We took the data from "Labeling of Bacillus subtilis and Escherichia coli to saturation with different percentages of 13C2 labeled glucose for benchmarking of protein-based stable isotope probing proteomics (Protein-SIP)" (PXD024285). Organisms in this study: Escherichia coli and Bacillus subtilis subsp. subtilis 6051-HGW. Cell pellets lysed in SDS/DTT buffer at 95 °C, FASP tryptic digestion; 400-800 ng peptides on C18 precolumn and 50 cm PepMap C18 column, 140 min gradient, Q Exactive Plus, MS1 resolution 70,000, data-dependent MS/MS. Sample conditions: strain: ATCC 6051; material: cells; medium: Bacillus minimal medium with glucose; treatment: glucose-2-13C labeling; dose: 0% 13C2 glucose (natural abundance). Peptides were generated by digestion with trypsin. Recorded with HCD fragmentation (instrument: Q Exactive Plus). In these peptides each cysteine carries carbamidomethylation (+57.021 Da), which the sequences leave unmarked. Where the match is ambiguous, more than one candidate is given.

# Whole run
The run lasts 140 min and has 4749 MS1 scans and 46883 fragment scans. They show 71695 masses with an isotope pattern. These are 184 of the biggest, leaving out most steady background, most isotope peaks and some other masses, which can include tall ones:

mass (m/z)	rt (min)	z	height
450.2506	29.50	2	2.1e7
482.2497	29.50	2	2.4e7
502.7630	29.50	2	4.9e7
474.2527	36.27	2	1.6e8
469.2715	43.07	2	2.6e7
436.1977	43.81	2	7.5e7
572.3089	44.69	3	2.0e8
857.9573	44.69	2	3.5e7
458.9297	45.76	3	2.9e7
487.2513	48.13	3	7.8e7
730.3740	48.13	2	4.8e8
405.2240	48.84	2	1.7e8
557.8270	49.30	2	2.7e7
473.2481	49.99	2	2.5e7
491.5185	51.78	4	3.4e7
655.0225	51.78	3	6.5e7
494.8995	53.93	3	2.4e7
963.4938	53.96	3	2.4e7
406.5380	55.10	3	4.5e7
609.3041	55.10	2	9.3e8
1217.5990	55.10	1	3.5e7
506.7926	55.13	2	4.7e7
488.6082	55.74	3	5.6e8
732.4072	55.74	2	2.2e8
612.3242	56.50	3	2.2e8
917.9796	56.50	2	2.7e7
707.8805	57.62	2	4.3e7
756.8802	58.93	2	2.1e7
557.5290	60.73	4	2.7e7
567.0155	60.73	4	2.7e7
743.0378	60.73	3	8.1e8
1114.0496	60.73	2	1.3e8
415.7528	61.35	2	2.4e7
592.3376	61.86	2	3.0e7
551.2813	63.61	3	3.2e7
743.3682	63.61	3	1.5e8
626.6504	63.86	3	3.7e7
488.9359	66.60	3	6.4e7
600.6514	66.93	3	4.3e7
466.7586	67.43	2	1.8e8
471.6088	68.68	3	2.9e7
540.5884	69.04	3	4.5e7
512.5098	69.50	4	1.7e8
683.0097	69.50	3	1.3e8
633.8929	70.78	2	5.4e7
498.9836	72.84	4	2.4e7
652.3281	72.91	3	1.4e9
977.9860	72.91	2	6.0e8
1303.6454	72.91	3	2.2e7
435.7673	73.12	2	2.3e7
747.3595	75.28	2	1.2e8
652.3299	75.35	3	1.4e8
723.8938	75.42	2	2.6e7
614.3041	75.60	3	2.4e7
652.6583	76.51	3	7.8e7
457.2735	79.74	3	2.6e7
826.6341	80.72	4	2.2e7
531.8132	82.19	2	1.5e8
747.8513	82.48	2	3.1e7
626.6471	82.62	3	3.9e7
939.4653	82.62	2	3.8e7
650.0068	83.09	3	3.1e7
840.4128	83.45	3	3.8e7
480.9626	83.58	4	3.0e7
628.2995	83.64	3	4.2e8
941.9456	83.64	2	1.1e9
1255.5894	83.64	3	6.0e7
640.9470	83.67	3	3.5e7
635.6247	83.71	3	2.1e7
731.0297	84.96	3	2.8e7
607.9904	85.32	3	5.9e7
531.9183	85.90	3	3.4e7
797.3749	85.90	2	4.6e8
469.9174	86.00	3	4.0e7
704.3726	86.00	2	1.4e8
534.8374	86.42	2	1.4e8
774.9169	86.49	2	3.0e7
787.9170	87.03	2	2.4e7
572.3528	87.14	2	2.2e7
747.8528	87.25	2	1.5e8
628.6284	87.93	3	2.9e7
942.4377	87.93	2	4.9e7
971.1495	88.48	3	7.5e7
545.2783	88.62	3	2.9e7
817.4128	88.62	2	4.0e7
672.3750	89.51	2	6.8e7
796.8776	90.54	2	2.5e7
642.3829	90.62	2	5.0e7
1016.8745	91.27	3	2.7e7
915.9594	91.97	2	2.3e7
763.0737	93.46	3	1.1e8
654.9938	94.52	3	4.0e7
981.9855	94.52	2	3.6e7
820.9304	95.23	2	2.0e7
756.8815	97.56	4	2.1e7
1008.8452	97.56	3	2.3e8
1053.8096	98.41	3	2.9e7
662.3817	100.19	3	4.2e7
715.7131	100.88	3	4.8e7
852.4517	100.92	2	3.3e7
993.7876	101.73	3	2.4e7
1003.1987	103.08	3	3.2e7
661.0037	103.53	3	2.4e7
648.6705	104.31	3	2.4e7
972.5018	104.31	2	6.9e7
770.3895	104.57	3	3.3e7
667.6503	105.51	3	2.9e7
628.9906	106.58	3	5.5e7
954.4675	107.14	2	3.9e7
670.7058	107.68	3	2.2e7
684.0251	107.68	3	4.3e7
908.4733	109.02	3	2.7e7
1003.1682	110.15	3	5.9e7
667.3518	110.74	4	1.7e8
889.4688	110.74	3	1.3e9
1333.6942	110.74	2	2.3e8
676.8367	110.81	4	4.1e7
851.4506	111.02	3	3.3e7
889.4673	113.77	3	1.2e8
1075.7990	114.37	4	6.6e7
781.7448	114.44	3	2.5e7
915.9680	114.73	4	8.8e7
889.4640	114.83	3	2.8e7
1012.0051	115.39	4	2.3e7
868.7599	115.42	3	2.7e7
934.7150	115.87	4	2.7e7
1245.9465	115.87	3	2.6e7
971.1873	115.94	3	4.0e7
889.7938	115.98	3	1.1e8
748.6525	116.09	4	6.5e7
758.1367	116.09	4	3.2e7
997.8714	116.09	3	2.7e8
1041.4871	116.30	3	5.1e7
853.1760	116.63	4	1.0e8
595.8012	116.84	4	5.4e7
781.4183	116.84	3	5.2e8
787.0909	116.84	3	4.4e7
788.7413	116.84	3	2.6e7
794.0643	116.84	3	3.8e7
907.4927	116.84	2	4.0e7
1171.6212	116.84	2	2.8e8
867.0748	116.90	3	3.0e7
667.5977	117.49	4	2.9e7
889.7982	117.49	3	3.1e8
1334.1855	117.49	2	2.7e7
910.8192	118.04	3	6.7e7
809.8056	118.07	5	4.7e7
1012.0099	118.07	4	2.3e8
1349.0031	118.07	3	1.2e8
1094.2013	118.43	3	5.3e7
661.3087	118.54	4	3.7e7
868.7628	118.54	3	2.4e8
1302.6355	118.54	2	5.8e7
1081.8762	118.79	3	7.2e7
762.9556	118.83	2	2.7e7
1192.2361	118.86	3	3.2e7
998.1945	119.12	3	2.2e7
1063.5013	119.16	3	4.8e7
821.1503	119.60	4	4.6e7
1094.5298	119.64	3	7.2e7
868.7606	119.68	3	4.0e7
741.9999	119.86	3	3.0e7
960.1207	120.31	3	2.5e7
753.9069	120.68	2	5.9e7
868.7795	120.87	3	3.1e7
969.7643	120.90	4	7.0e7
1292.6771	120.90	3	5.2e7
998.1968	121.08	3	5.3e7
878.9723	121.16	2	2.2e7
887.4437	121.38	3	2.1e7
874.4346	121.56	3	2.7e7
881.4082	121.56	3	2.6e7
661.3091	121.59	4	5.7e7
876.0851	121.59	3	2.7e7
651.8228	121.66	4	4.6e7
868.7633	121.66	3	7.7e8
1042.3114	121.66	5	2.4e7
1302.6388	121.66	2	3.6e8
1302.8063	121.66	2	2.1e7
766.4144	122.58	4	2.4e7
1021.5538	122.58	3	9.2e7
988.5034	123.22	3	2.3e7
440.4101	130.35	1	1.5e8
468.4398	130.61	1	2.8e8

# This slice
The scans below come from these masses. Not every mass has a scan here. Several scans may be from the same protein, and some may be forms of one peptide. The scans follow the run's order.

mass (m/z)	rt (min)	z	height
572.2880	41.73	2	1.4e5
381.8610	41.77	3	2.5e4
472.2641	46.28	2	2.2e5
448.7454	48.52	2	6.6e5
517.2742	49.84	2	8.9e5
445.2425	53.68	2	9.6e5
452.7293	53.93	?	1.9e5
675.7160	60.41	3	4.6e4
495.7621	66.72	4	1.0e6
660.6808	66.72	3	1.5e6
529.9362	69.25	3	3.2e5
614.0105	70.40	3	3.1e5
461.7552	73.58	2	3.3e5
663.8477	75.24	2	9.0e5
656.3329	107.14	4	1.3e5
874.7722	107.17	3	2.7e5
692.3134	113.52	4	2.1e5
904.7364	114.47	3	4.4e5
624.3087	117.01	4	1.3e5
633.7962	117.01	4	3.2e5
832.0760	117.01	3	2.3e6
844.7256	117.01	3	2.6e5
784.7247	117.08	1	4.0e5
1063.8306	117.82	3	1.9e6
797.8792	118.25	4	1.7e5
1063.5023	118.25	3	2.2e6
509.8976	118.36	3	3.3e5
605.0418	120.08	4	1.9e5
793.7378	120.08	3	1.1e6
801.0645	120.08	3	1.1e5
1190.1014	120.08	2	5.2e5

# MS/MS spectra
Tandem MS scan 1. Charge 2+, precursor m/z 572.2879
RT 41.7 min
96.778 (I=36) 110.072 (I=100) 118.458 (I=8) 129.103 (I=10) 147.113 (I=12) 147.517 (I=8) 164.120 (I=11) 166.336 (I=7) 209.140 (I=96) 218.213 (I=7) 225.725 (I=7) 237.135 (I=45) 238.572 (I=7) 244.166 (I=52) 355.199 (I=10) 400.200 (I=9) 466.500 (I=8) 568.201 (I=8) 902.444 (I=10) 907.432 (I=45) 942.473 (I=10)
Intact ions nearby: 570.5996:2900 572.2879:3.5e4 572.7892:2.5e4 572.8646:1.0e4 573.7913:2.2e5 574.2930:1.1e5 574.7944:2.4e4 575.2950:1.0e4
Sequence: HVYLEEEPK
Certainty: very strong, 99%
Identified fragments: {"immonium H": 110.072, "a2": 209.140, "y2": 244.166, "b2": 237.135, "y7": 907.432, "y1": 147.113, "y1-H2O": 129.103, "y3-H2O": 355.199, "b3": 400.200}

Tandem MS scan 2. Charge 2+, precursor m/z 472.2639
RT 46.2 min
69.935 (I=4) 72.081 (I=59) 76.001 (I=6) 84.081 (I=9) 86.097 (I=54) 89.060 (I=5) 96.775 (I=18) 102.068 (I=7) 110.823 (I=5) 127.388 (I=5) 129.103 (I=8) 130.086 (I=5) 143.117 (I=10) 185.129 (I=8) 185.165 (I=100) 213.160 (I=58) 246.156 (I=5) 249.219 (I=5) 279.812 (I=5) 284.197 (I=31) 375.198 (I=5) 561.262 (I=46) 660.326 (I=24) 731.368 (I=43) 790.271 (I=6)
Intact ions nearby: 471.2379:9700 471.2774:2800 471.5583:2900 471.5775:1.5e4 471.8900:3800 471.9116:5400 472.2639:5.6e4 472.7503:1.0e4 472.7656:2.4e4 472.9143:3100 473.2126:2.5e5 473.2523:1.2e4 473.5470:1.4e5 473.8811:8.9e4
Sequence: VLAVGEEAR
Certainty: very strong, 99%
Identified fragments: {"a2": 185.165, "immonium V": 72.081, "b2": 213.160, "immonium L/I": 86.097, "y5": 561.262, "y7": 731.368, "b3": 284.197, "y6": 660.326, "internal-LA": 185.129, "y2": 246.156, "y3": 375.198}

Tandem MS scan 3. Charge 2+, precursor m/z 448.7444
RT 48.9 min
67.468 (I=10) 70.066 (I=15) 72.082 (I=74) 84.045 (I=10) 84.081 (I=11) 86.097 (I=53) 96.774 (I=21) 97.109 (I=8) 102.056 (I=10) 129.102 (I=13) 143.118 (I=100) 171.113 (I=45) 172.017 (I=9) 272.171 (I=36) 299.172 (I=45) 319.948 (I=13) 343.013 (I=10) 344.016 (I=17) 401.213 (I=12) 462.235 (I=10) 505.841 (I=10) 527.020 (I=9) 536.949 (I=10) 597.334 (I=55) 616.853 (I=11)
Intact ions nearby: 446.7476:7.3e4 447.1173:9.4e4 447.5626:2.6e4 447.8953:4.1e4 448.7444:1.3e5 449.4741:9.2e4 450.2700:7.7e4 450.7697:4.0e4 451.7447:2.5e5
Sequence: GLEPVEPR
Certainty: very strong, 98%
Identified fragments: {"a2": 143.118, "immonium V": 72.082, "y5": 597.334, "immonium L/I": 86.097, "y5^2+": 299.172, "b2": 171.113, "y2": 272.171, "immonium P": 70.066, "y3": 401.213, "immonium E": 102.056, "immonium E-H2O": 84.045}

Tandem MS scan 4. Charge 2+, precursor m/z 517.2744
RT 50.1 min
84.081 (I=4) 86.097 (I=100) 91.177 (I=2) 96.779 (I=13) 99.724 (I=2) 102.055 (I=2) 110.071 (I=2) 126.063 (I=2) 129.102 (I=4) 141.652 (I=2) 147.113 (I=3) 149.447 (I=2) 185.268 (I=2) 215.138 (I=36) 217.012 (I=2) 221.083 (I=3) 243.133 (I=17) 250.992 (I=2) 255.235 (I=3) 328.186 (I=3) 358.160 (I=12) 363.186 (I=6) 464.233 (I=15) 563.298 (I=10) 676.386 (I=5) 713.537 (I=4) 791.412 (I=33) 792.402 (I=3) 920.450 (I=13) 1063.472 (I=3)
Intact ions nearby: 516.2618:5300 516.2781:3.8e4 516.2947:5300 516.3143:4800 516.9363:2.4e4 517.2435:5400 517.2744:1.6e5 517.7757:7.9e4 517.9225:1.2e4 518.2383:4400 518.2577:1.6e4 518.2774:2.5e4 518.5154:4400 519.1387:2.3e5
Sequence: IEDIVTSEK
Certainty: very strong, 99%
Identified fragments: {"immonium L/I": 86.097, "a2": 215.138, "y7": 791.412, "b2": 243.133, "y4": 464.233, "y8": 920.450, "b3": 358.160, "y5": 563.298, "y3": 363.186, "y6": 676.386, "immonium K-NH3": 84.081, "y1-H2O": 129.102, "y1": 147.113, "internal-DIV": 328.186, "immonium E": 102.055}

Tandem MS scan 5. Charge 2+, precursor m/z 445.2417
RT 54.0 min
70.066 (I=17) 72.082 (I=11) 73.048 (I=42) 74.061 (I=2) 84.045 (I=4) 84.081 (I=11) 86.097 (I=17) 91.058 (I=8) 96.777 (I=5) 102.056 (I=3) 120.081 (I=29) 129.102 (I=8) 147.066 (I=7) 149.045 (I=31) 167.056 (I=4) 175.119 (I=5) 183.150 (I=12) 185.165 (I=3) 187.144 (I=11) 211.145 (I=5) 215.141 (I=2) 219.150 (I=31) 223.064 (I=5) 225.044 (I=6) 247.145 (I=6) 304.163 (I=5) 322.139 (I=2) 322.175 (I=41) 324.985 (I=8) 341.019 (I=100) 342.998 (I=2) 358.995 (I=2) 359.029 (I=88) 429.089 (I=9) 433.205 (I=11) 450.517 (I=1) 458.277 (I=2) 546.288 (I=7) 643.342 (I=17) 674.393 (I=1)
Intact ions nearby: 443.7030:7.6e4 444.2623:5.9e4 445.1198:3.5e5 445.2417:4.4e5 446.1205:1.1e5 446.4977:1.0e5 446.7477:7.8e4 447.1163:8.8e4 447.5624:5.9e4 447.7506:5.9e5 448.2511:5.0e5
Sequence: FVPIEER
Certainty: very strong, 99%
Identified fragments: {"y5^2+": 322.175, "a2": 219.150, "immonium F": 120.081, "immonium L/I": 86.097, "immonium P": 70.066, "y5": 643.342, "y3": 433.205, "immonium V": 72.082, "y4": 546.288, "b2": 247.145, "y2": 304.163, "y1": 175.119, "immonium E-H2O": 84.045, "immonium E": 102.056}

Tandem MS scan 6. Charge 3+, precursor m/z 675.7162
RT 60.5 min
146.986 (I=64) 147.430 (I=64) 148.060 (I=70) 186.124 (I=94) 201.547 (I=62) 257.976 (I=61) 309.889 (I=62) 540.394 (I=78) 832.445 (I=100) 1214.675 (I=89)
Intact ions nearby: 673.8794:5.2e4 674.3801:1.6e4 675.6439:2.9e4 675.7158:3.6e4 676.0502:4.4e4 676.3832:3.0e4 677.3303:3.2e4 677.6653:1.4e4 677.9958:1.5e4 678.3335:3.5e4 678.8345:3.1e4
Sequence: GKGIVLNEPSVVALDKNSGK
Certainty: weak, 60%
Identified fragments: {"y8": 832.445, "b2": 186.124, "y12": 1214.675}

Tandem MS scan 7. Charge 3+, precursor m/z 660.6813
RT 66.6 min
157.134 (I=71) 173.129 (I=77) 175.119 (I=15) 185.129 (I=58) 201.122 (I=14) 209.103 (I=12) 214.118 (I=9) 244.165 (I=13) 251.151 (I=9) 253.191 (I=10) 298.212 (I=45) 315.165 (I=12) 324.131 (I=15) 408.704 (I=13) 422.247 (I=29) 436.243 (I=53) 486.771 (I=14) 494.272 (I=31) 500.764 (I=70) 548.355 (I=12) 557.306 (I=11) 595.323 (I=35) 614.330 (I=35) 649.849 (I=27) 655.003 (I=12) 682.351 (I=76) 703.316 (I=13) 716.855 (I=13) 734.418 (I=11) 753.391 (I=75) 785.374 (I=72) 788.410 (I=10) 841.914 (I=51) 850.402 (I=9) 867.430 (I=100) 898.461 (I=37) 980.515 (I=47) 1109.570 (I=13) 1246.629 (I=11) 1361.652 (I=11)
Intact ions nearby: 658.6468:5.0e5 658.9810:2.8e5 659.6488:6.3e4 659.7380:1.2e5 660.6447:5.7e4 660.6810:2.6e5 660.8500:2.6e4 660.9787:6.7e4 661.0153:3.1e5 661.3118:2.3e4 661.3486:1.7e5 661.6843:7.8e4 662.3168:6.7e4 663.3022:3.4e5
Sequence: ALILHADHELNASTFTAR
Certainty: very strong, 99%
Identified fragments: {"y8": 867.430, "y6": 682.351, "y7": 753.391, "y14^2+": 785.374, "a2": 157.134, "b9^2+": 500.764, "b2": 185.129, "b8^2+": 436.243, "y15^2+": 841.914, "y9": 980.515, "b3": 298.212, "y16^2+": 898.461, "y5": 595.323, "b11^2+": 614.330, "y4": 494.272, "b12^2+": 649.849, "internal-HAD": 324.131, "y1": 175.119, "y10": 1109.570, "y13^2+": 716.855, "b5": 548.355, "parent-NH3^3+": 655.003, "internal-HA": 209.103, "y12": 1361.652, "b7": 734.418, "b10^2+": 557.306, "y11": 1246.629, "internal-LH": 251.151, "y8-NH3": 850.402}

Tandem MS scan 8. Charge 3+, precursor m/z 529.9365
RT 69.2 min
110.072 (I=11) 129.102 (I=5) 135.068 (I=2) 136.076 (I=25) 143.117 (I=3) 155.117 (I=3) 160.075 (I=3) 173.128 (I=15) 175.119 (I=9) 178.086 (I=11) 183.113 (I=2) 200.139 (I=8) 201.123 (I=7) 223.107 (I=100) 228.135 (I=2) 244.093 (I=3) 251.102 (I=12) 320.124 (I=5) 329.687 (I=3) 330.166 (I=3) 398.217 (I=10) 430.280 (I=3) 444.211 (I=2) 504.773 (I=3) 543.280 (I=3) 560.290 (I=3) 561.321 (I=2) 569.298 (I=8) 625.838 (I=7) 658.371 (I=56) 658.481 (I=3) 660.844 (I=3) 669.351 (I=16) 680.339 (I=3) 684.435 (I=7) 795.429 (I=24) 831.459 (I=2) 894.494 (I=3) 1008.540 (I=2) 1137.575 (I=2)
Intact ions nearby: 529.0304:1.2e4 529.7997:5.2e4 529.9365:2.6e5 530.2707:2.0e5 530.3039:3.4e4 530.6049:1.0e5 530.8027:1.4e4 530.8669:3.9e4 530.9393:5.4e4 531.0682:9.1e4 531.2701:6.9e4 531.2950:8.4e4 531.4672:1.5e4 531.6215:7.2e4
Sequence: SYSLENVHPMAALR
Certainty: very strong, 99%
Identified fragments: {"a2": 223.107, "y6": 658.371, "immonium Y": 136.076, "y7": 795.429, "y12^2+": 669.351, "internal-SL-CO": 173.128, "b2": 251.102, "immonium H": 110.072, "y7^2+": 398.217, "y1": 175.119, "y10^2+": 569.298, "y11^2+": 625.838, "internal-SL": 201.123, "b3-H2O": 320.124, "internal-EN": 244.093, "y8": 894.494, "y6^2+": 329.687, "y9^2+": 504.773, "internal-SLE": 330.166, "y12-NH3^2+": 660.844, "y4": 430.280, "y10-H2O^2+": 560.290, "y9": 1008.540, "y5": 561.321, "internal-SLEN": 444.211, "internal-SL-H2O": 183.113, "y10": 1137.575}

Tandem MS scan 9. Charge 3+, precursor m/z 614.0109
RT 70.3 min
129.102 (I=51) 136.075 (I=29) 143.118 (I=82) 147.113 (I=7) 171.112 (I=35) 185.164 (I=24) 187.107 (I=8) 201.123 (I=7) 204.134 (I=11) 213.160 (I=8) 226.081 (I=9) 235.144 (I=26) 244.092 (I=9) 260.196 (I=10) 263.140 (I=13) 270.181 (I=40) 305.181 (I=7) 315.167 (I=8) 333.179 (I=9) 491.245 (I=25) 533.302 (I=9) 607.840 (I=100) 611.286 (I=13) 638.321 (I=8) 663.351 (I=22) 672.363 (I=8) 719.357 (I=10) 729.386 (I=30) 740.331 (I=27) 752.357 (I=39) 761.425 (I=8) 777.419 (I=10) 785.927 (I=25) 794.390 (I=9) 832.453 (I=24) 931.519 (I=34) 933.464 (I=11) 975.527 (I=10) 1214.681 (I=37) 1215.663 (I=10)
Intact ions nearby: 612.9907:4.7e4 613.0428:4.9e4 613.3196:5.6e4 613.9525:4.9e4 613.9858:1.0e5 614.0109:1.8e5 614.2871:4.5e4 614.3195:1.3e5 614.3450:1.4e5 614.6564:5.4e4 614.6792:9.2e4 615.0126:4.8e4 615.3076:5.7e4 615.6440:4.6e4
Sequence: GIVLNEPSVVALDKNSGK
Certainty: very strong, 99%
Identified fragments: {"y12^2+": 607.840, "a2": 143.118, "y1-H2O": 129.102, "b3": 270.181, "y12": 1214.681, "b2": 171.112, "y9": 931.519, "y14^2+": 729.386, "y15^2+": 785.927, "internal-IV-CO": 185.164, "y8": 832.453, "y13-H2O^2+": 663.351, "y2": 204.134, "y15-NH3^2+": 777.419, "y5": 533.302, "internal-NE": 244.092, "internal-NE-H2O": 226.081, "internal-IV": 213.160, "y2-NH3": 187.107, "y13^2+": 672.363, "y1": 147.113}

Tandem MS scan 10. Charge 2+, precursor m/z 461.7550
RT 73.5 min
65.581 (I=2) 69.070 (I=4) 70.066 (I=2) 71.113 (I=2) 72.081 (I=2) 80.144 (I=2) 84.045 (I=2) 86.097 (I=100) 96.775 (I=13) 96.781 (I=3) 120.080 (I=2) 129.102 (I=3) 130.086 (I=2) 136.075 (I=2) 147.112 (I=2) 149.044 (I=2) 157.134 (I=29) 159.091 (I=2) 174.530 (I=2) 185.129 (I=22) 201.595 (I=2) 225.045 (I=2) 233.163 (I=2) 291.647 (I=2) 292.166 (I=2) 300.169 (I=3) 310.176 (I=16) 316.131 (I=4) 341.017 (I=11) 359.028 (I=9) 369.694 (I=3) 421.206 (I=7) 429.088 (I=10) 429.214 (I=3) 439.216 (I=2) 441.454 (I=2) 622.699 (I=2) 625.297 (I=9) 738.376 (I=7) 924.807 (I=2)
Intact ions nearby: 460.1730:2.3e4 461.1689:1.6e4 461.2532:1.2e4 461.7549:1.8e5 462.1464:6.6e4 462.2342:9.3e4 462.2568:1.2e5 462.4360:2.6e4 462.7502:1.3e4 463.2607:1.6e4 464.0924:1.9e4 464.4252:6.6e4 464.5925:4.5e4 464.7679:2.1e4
Sequence: IAIWEYK
Certainty: very strong, 99%
Identified fragments: {"immonium L/I": 86.097, "a2": 157.134, "b2": 185.129, "y2": 310.176, "y4": 625.297, "y5": 738.376, "y3-H2O": 421.206, "internal-WE": 316.131, "internal-IW": 300.169, "internal-IWE": 429.214, "y1-H2O": 129.102, "y5^2+": 369.694, "y1-NH3": 130.086, "y3": 439.216, "y1": 147.112, "immonium W": 159.091, "immonium Y": 136.075, "y2-H2O": 292.166, "immonium E-H2O": 84.045}

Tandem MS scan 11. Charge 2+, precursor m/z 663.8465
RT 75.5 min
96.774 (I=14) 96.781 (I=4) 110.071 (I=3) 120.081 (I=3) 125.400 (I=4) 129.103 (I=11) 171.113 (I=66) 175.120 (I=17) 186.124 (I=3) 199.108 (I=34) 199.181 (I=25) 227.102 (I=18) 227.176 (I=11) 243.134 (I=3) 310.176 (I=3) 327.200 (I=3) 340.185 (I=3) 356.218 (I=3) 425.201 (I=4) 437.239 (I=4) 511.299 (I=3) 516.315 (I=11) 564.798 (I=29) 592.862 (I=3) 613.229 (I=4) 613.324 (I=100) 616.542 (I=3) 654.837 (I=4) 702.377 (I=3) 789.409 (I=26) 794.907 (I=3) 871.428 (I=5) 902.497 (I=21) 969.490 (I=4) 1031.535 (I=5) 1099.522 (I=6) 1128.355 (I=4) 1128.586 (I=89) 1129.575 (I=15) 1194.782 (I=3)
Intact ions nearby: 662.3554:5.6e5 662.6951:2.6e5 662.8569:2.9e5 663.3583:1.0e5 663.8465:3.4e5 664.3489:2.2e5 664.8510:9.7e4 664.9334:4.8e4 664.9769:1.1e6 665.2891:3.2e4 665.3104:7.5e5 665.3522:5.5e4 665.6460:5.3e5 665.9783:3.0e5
Sequence: TPPELSADIIDR
Certainty: very strong, 99%
Identified fragments: {"y11^2+": 613.324, "y10": 1128.586, "a2": 171.113, "b2": 199.108, "y10^2+": 564.798, "y7": 789.409, "internal-II-CO": 199.181, "y8": 902.497, "internal-PE": 227.102, "y1": 175.120, "internal-II": 227.176, "y4": 516.315, "y9": 1031.535, "internal-PPEL": 437.239, "b4": 425.201, "parent-H2O^2+": 654.837, "y6": 702.377, "internal-PEL": 340.185, "internal-EL": 243.134}

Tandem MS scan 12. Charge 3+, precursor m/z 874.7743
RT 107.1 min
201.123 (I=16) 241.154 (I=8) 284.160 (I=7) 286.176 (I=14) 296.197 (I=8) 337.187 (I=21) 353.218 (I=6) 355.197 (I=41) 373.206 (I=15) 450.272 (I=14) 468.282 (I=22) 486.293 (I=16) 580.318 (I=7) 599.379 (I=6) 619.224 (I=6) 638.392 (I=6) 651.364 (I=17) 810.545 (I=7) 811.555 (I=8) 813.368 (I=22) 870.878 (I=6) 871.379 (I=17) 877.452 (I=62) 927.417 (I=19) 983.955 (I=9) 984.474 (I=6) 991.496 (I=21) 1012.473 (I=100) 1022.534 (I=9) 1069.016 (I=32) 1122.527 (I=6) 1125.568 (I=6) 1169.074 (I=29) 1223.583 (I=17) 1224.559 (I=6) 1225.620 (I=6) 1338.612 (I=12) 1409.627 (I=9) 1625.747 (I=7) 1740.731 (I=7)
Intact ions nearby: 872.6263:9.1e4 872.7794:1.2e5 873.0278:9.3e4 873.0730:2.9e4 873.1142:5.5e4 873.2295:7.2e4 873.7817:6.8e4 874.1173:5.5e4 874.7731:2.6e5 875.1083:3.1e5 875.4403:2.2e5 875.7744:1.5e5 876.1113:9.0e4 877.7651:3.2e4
Sequence: TAISLLGLLDSEADTMNPEANYRK
Certainty: very strong, 99%
Identified fragments: {"y18^2+": 1012.473, "y7": 877.452, "b4-H2O": 355.197, "y19^2+": 1069.016, "y21^2+": 1169.074, "y14^2+": 813.368, "b5-H2O": 468.282, "y8": 991.496, "y16^2+": 927.417, "y10": 1223.583, "y5": 651.364, "b5": 486.293, "internal-IS": 201.123, "b4": 373.206, "b3": 286.176, "y11": 1338.612, "y12": 1409.627, "y17^2+": 983.955, "y15": 1740.731, "y14": 1625.747, "y4": 580.318, "y20^2+": 1125.568, "y22^2+": 1225.620, "b6": 599.379, "y9": 1122.527, "b7-H2O": 638.392, "y15^2+": 870.878}

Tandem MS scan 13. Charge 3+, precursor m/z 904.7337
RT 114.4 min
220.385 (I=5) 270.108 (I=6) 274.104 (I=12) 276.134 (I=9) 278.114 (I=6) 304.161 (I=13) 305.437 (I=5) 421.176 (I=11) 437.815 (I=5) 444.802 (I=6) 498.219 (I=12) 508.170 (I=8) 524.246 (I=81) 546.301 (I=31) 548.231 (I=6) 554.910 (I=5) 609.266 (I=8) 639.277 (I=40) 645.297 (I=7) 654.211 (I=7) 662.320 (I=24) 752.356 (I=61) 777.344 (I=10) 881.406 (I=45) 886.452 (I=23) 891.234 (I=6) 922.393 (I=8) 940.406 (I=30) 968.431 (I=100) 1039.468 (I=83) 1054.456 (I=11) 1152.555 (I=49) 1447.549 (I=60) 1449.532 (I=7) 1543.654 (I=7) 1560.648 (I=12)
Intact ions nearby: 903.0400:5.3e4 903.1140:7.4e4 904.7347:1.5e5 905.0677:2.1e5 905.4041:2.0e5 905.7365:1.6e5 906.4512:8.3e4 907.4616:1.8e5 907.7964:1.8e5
Sequence: SGEFQLDYNYDDILASELDGYER
Certainty: very strong, 99%
Identified fragments: {"y8": 968.431, "y9": 1039.468, "y4": 524.246, "y6": 752.356, "b12": 1447.549, "y10": 1152.555, "y7": 881.406, "y5": 639.277, "b8": 940.406, "b6": 662.320, "y2": 304.161, "b13": 1560.648, "b3": 274.104, "b4": 421.176, "b9": 1054.456, "b7": 777.344, "internal-FQ": 276.134, "internal-NYDD": 508.170, "b8-H2O": 922.393, "b6-NH3": 645.297, "internal-YN": 278.114}

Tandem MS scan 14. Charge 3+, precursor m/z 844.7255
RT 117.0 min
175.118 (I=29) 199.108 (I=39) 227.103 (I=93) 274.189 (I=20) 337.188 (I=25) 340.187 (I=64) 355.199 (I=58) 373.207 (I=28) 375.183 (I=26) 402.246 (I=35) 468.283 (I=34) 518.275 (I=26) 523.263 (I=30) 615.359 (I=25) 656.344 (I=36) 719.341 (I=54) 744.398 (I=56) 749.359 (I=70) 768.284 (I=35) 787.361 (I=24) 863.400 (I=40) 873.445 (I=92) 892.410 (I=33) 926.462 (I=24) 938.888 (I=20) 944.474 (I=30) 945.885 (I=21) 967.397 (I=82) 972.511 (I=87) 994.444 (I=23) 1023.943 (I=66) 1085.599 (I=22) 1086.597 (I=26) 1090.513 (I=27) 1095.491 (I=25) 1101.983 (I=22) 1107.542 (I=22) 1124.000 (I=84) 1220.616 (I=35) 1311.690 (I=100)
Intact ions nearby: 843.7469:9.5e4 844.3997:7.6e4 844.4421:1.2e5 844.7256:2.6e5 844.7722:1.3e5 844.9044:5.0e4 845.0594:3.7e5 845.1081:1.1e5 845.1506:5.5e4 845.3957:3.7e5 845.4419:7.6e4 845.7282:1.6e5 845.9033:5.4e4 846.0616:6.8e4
Relative to scan 12, the neutral mass is about 90.15 Da lighter. Shared peaks include that scan's b4. Shifted by that mass, divided by the ion's charge: that scan's y17^2+ to 938.888 (y16^2+ here), y18^2+ to 967.397 (y17^2+ here), y19^2+ to 1023.943 (y18^2+ here), y21^2+ to 1124.000 (y20^2+ here).
Sequence: TAISLLGLLDSEADTMNPEANYR + a calcium ion in place of two protons (+37.947 Da) (site open)
Certainty: strong, 90%
Identified fragments: {"y20^2+": 1124.000, "y17^2+": 967.397, "y6": 749.359, "y18^2+": 1023.943, "b4-H2O": 355.199, "y7": 863.400, "b5-H2O": 468.283, "y4": 523.263, "y1": 175.118, "b4": 373.207, "y6^2+": 375.183, "y9": 1095.491, "y21^3+": 787.361, "y8": 994.444, "y16^2+": 938.888}

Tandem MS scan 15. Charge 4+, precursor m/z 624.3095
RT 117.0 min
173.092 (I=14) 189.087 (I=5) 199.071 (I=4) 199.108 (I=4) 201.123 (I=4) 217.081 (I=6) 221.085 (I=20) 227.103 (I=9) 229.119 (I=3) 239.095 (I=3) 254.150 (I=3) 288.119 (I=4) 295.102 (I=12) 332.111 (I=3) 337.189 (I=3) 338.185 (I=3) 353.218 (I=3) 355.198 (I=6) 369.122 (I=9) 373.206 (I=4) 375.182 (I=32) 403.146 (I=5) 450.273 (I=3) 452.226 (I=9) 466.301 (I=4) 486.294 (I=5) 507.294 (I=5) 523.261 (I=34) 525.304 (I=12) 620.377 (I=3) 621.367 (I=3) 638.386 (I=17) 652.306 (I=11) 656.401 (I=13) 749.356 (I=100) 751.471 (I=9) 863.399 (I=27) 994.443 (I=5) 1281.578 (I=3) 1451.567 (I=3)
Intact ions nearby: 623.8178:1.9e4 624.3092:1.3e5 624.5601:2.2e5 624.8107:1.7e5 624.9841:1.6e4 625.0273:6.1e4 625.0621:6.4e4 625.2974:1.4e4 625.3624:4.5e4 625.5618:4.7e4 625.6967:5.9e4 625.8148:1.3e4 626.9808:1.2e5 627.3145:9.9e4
Against scan 14, the neutral mass is about 37.95 Da lighter. The peaks in common include scan 14's b4, y4, y6, y6^2+, y7 and y8.
Sequence: TAISLLGLLDSEADTMNPEANYR
Certainty: very strong, 98%
Identified fragments: {"y6": 749.356, "y4": 523.261, "y6^2+": 375.182, "y7": 863.399, "b7-H2O": 638.386, "b2": 173.092, "b7": 656.401, "y5": 652.306, "internal-PE": 227.103, "b8-H2O": 751.471, "y3": 452.226, "internal-SE": 217.081, "b4-H2O": 355.198, "b5": 486.294, "internal-DSEA": 403.146, "y8": 994.443, "internal-SE-CO": 189.087, "internal-SE-H2O": 199.071, "internal-PE-CO": 199.108, "internal-IS": 201.123, "internal-SEA": 288.119, "b4": 373.206, "internal-DSE": 332.111, "y2": 338.185, "y11": 1281.578, "internal-LD": 229.119}

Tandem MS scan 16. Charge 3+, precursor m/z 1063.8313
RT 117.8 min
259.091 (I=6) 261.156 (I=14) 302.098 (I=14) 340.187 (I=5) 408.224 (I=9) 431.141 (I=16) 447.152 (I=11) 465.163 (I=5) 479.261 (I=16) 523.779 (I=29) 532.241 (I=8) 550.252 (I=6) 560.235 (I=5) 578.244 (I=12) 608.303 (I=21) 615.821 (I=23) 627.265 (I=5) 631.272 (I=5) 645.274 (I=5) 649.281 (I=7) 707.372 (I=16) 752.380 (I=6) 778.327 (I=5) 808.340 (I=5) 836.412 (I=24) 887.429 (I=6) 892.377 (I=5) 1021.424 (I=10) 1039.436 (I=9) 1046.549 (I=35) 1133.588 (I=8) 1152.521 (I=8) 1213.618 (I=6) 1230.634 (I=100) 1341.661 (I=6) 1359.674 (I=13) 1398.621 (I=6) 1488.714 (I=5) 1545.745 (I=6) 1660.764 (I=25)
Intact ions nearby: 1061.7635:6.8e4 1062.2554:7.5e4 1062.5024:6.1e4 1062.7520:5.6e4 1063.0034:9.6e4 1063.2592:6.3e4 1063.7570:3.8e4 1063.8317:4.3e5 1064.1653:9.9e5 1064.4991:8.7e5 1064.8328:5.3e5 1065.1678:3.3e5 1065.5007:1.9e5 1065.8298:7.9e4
Sequence: EDYGIAENFLYTLN(deam)GEEPSPIEVEAFNK
Certainty: very strong, 98%
Identified fragments: {"y11": 1230.634, "y9": 1046.549, "y9^2+": 523.779, "y15": 1660.764, "y7": 836.412, "y11^2+": 615.821, "y5": 608.303, "internal-N(deam)GEE": 431.141, "y6": 707.372, "y4": 479.261, "y2": 261.156, "internal-N(deam)GE": 302.098, "y12": 1359.674, "b5": 578.244, "b4-H2O": 447.152, "b9-H2O": 1021.424, "b9": 1039.436, "y3": 408.224, "b10": 1152.521, "y10": 1133.588, "b6": 649.281, "y12-H2O": 1341.661, "y14": 1545.745, "y16^2+": 887.429, "a5": 550.252, "b12-H2O": 1398.621, "y11-NH3": 1213.618, "internal-EE": 259.091, "b4": 465.163, "internal-PIE": 340.187, "b5-H2O": 560.235, "y13": 1488.714, "b7": 778.327, "b6-H2O": 631.272}

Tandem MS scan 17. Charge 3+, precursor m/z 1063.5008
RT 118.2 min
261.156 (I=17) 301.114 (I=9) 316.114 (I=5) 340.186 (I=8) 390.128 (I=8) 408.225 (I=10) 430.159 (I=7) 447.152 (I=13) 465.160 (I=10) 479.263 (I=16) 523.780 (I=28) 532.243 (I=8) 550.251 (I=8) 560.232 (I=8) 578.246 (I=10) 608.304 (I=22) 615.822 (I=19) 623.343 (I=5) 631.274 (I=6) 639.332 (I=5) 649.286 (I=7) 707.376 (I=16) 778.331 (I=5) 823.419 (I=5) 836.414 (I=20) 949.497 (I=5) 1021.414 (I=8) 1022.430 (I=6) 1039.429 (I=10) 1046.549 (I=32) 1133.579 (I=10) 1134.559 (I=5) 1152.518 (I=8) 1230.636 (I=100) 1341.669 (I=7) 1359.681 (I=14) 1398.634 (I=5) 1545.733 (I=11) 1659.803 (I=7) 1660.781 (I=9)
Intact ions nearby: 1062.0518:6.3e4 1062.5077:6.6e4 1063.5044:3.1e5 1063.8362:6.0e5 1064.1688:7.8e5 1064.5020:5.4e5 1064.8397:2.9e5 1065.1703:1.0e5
Compared with scan 16, this peptide measures about 0.99 Da lighter. Shared peaks include that scan's y7, y9, y9^2+, y10, y11, y11^2+, y12 and y14. Shifted by that mass: scan 16's y15 to 1659.803.
Sequence: EDYGIAENFLYTLNGEEPSPIEVEAFNK
Certainty: very strong, 99%
Identified fragments: {"y11": 1230.636, "y9": 1046.549, "y9^2+": 523.780, "y5": 608.304, "y7": 836.414, "y11^2+": 615.822, "y2": 261.156, "y4": 479.263, "y6": 707.376, "y12": 1359.681, "b4-H2O": 447.152, "y14": 1545.733, "b9": 1039.429, "y3": 408.225, "y10": 1133.579, "b5": 578.246, "b4": 465.160, "internal-NGE": 301.114, "b3-H2O": 390.128, "internal-PIE": 340.186, "b5-H2O": 560.232, "b10": 1152.518, "b9-H2O": 1021.414, "a5": 550.251, "y15": 1659.803, "b6": 649.286, "y12-H2O": 1341.669, "internal-NGEE": 430.159, "b6-H2O": 631.274, "internal-GEE": 316.114, "y8": 949.497, "b12-H2O": 1398.634, "b7": 778.331, "internal-PSPIEV": 623.343, "internal-PIEVEA": 639.332}

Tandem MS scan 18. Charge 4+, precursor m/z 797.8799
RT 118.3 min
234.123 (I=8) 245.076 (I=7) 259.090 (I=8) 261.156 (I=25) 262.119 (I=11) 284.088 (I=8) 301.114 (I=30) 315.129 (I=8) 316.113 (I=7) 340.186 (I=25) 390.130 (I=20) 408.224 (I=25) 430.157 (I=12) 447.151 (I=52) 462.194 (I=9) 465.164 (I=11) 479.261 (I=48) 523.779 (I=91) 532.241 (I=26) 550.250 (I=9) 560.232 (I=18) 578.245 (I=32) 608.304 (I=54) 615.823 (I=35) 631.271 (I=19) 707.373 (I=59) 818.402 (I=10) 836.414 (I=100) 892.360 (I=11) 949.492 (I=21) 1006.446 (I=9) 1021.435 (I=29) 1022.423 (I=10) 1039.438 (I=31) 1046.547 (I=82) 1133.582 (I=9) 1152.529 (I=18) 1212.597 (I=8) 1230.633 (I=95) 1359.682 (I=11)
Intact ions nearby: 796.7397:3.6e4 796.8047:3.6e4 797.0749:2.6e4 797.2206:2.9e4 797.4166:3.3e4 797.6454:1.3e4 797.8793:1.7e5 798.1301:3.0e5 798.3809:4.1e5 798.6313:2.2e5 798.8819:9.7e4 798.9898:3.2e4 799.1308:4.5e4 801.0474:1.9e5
Same neutral mass as scan 17, in a different charge state and at about the same time. Recurring here: scan 17's y7, y8, y9, y9^2+, y10, y11, y11^2+ and y12.
Sequence: EDYGIAENFLYTLNGEEPSPIEVEAFNK
Certainty: very strong, 99%
Identified fragments: {"y7": 836.414, "y11": 1230.633, "y9^2+": 523.779, "y9": 1046.547, "y6": 707.373, "y5": 608.304, "b4-H2O": 447.151, "y4": 479.261, "y11^2+": 615.823, "b5": 578.245, "b9": 1039.438, "internal-NGE": 301.114, "b9-H2O": 1021.435, "internal-PIE": 340.186, "y2": 261.156, "y3": 408.224, "y8": 949.492, "b3-H2O": 390.130, "b6-H2O": 631.271, "b5-H2O": 560.232, "b10": 1152.529, "internal-NGEE": 430.157, "internal-NF": 262.119, "b8": 892.360, "y12": 1359.682, "b4": 465.164, "y7-H2O": 818.402, "internal-AENF": 462.194, "a5": 550.250, "y10": 1133.582, "internal-EE": 259.090, "internal-NF-CO": 234.123, "internal-AEN": 315.129, "b2": 245.076, "internal-GEE": 316.113}

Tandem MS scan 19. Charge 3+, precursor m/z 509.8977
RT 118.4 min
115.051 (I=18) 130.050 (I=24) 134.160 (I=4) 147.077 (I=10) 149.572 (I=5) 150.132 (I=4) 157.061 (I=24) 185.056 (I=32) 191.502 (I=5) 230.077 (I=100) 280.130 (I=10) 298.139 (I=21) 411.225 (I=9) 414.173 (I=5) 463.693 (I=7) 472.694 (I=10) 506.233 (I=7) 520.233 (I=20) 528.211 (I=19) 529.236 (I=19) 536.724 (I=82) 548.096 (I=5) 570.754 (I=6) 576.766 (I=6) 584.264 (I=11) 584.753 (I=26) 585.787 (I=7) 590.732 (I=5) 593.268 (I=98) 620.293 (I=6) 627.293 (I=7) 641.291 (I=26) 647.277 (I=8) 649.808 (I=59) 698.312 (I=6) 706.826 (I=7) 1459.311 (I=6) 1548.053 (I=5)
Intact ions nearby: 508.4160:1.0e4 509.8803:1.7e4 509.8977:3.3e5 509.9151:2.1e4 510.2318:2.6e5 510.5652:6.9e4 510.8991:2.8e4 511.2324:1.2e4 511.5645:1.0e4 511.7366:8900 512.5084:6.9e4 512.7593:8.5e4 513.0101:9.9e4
Sequence: not identified

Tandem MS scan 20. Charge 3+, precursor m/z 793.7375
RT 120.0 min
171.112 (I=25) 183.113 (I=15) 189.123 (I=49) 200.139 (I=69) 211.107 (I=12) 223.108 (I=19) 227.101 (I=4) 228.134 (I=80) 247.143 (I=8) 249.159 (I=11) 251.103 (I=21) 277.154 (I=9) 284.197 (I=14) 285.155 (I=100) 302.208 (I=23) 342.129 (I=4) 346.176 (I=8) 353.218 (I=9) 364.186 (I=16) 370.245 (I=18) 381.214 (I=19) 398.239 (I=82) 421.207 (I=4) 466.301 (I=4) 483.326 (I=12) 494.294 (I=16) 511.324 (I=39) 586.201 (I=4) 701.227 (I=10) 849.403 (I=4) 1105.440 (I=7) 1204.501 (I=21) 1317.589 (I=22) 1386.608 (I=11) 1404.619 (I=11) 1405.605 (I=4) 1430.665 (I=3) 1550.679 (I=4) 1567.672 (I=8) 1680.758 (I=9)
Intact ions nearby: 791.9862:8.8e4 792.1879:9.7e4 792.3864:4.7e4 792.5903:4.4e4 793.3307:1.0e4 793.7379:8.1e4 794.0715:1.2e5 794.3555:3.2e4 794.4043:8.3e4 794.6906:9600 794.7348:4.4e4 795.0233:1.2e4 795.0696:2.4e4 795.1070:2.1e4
Sequence: NLGILPEDEDDKEFVISYLGL
Certainty: strong, 90%
Identified fragments: {"b3": 285.155, "b4": 398.239, "b2": 228.134, "a2": 200.139, "y2": 189.123, "b5": 511.324, "y2-H2O": 171.112, "y3": 302.208, "internal-SY": 251.103, "internal-SY-CO": 223.108, "b4-NH3": 381.214, "a4": 370.245, "b5-NH3": 494.294, "internal-ISY": 364.186, "y3-H2O": 284.197, "a5": 483.326, "b2-NH3": 211.107, "internal-YL-CO": 249.159, "internal-PEDEDD": 701.227, "internal-YL": 277.154, "internal-FV": 247.143, "internal-ISY-H2O": 346.176, "internal-PEDED": 586.201, "internal-PED": 342.129, "internal-SYLG": 421.207, "internal-PE": 227.101, "b15-NH3^2+": 849.403}

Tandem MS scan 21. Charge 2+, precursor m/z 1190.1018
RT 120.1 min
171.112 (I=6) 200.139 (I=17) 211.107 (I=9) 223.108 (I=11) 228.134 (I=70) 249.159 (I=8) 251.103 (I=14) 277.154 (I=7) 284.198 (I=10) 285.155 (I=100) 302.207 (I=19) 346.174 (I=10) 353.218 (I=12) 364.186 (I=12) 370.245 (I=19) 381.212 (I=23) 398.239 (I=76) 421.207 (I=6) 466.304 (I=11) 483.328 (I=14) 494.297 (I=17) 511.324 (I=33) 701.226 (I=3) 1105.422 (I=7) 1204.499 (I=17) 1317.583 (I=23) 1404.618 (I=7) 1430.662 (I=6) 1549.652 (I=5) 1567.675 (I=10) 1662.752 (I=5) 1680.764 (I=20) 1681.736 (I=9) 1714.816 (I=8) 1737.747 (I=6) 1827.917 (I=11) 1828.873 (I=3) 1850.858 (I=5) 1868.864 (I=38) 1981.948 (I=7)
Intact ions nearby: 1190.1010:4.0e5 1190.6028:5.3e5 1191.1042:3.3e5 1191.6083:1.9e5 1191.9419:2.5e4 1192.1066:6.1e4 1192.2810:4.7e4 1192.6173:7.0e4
Same neutral mass as scan 20, at another charge and at about the same time. Recurring here: that scan's b2, b3, b4, b5 and y3.
Sequence: NLGILPEDEDDKEFVISYLGL
Certainty: strong, 90%
Identified fragments: {"b3": 285.155, "b4": 398.239, "b2": 228.134, "y16": 1868.864, "b5": 511.324, "b4-NH3": 381.212, "a4": 370.245, "y3": 302.207, "a2": 200.139, "b5-NH3": 494.297, "internal-SY": 251.103, "a5": 483.328, "internal-ISY": 364.186, "internal-SY-CO": 223.108, "internal-ISY-H2O": 346.174, "y3-H2O": 284.198, "b2-NH3": 211.107, "b15": 1714.816, "internal-YL-CO": 249.159, "internal-YL": 277.154, "y17": 1981.948, "y2-H2O": 171.112, "internal-SYLG": 421.207, "y16-H2O": 1850.858, "internal-PEDEDD": 701.226}

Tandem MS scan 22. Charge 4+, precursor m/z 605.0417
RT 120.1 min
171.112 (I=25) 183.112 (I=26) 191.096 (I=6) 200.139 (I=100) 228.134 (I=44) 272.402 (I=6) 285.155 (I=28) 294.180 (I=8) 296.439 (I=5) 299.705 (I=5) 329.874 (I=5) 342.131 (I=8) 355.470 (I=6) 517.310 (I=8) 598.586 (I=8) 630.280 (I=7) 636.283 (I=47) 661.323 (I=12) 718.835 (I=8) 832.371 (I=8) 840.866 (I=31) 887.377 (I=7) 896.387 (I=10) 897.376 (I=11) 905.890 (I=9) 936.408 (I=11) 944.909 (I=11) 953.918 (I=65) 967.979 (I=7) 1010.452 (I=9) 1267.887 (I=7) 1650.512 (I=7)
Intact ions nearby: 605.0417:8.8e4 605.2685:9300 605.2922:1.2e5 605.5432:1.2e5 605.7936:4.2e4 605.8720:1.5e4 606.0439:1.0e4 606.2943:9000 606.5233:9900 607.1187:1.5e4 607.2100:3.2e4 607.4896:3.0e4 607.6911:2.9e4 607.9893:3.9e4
Sequence: NLGILPEDEDDKEFVISYLGL plus a calcium ion in place of two protons (+37.947 Da), site not determined
Certainty: weak, 40%
Identified fragments: {"a2": 200.139, "y16^2+": 953.918, "b2": 228.134, "y14^2+": 840.866, "b3": 285.155, "y2-H2O": 171.112, "y11^2+": 661.323, "y16-H2O^2+": 944.909, "y15-H2O^2+": 896.387, "y17^2+": 1010.452, "y12^2+": 718.835, "internal-PED": 342.131}

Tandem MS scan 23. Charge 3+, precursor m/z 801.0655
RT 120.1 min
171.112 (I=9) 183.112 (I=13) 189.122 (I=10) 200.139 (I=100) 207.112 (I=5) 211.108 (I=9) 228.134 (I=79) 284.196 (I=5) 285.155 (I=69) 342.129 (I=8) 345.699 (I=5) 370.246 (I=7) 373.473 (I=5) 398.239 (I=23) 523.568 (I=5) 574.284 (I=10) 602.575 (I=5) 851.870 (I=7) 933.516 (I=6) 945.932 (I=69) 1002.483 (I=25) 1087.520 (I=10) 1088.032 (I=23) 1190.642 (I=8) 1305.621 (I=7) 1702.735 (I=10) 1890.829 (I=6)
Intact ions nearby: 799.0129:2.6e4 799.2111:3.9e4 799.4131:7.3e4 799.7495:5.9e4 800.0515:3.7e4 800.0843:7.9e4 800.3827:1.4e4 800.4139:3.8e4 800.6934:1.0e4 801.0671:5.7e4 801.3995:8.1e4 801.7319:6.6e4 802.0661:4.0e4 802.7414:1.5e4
Sequence: none found

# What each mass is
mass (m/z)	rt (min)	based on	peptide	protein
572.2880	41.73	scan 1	HVYLEEEPK	mbl
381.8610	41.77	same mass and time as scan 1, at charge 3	HVYLEEEPK	mbl
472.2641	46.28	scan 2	VLAVGEEAR	mbl
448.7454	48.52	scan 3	GLEPVEPR	citZ
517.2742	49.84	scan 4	IEDIVTSEK	citZ
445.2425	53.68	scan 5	FVPIEER	citZ
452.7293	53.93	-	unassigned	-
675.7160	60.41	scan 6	GKGIVLNEPSVVALDKNSGK (uncertain)	mbl, if the peptide is right
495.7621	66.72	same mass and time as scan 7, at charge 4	ALILHADHELNASTFTAR	citZ
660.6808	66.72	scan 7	ALILHADHELNASTFTAR	citZ
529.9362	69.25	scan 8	SYSLENVHPMAALR	citZ
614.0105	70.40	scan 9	GIVLNEPSVVALDKNSGK	mbl
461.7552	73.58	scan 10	IAIWEYK	yezG
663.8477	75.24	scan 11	TPPELSADIIDR	mbl
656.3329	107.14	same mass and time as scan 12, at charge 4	TAISLLGLLDSEADTMNPEANYRK	citZ
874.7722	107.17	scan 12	TAISLLGLLDSEADTMNPEANYRK	citZ
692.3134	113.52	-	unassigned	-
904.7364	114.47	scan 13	SGEFQLDYNYDDILASELDGYER	yezG
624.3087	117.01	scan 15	TAISLLGLLDSEADTMNPEANYR	citZ
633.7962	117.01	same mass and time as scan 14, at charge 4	TAISLLGLLDSEADTMNPEANYR + a calcium ion in place of two protons (+37.947 Da) (site open)	citZ
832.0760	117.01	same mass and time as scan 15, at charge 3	TAISLLGLLDSEADTMNPEANYR	citZ
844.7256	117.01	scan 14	TAISLLGLLDSEADTMNPEANYR plus a calcium ion in place of two protons (+37.947 Da), site not determined	citZ
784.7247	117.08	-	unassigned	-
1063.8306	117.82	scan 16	EDYGIAENFLYTLN(deam)GEEPSPIEVEAFNK	citZ
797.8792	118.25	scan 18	EDYGIAENFLYTLNGEEPSPIEVEAFNK	citZ
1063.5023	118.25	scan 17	EDYGIAENFLYTLNGEEPSPIEVEAFNK	citZ
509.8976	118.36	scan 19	unassigned	-
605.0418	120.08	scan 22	NLGILPEDEDDKEFVISYLGL + a calcium ion in place of two protons (+37.947 Da) (site open) (only a guess)	yezG, if the peptide is right
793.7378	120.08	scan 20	NLGILPEDEDDKEFVISYLGL	yezG
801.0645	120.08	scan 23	unassigned	-
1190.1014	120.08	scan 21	NLGILPEDEDDKEFVISYLGL	yezG

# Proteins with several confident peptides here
- Scans 1, 2, 9 and 11: 4 peptides of Cell shape-determining protein Mbl (mbl, P39751). These scans cover residues 23-49, 125-133 and 266-277 of its 333 residues. Scan 6 may belong here too.
- Scans 3, 4, 5, 7, 8, 12, 14, 15, 16, 17 and 18: 8 peptides of Citrate synthase 2 (citZ, P39120). These scans cover residues 82-119, 140-193, 293-301 and 365-371 of its 372 residues.
- Scans 10, 13, 20 and 21: 3 peptides of Immunity protein YezG (yezG, C0H3X4). These scans cover residues 101-151 of its 151 residues. Scan 22 may belong here too.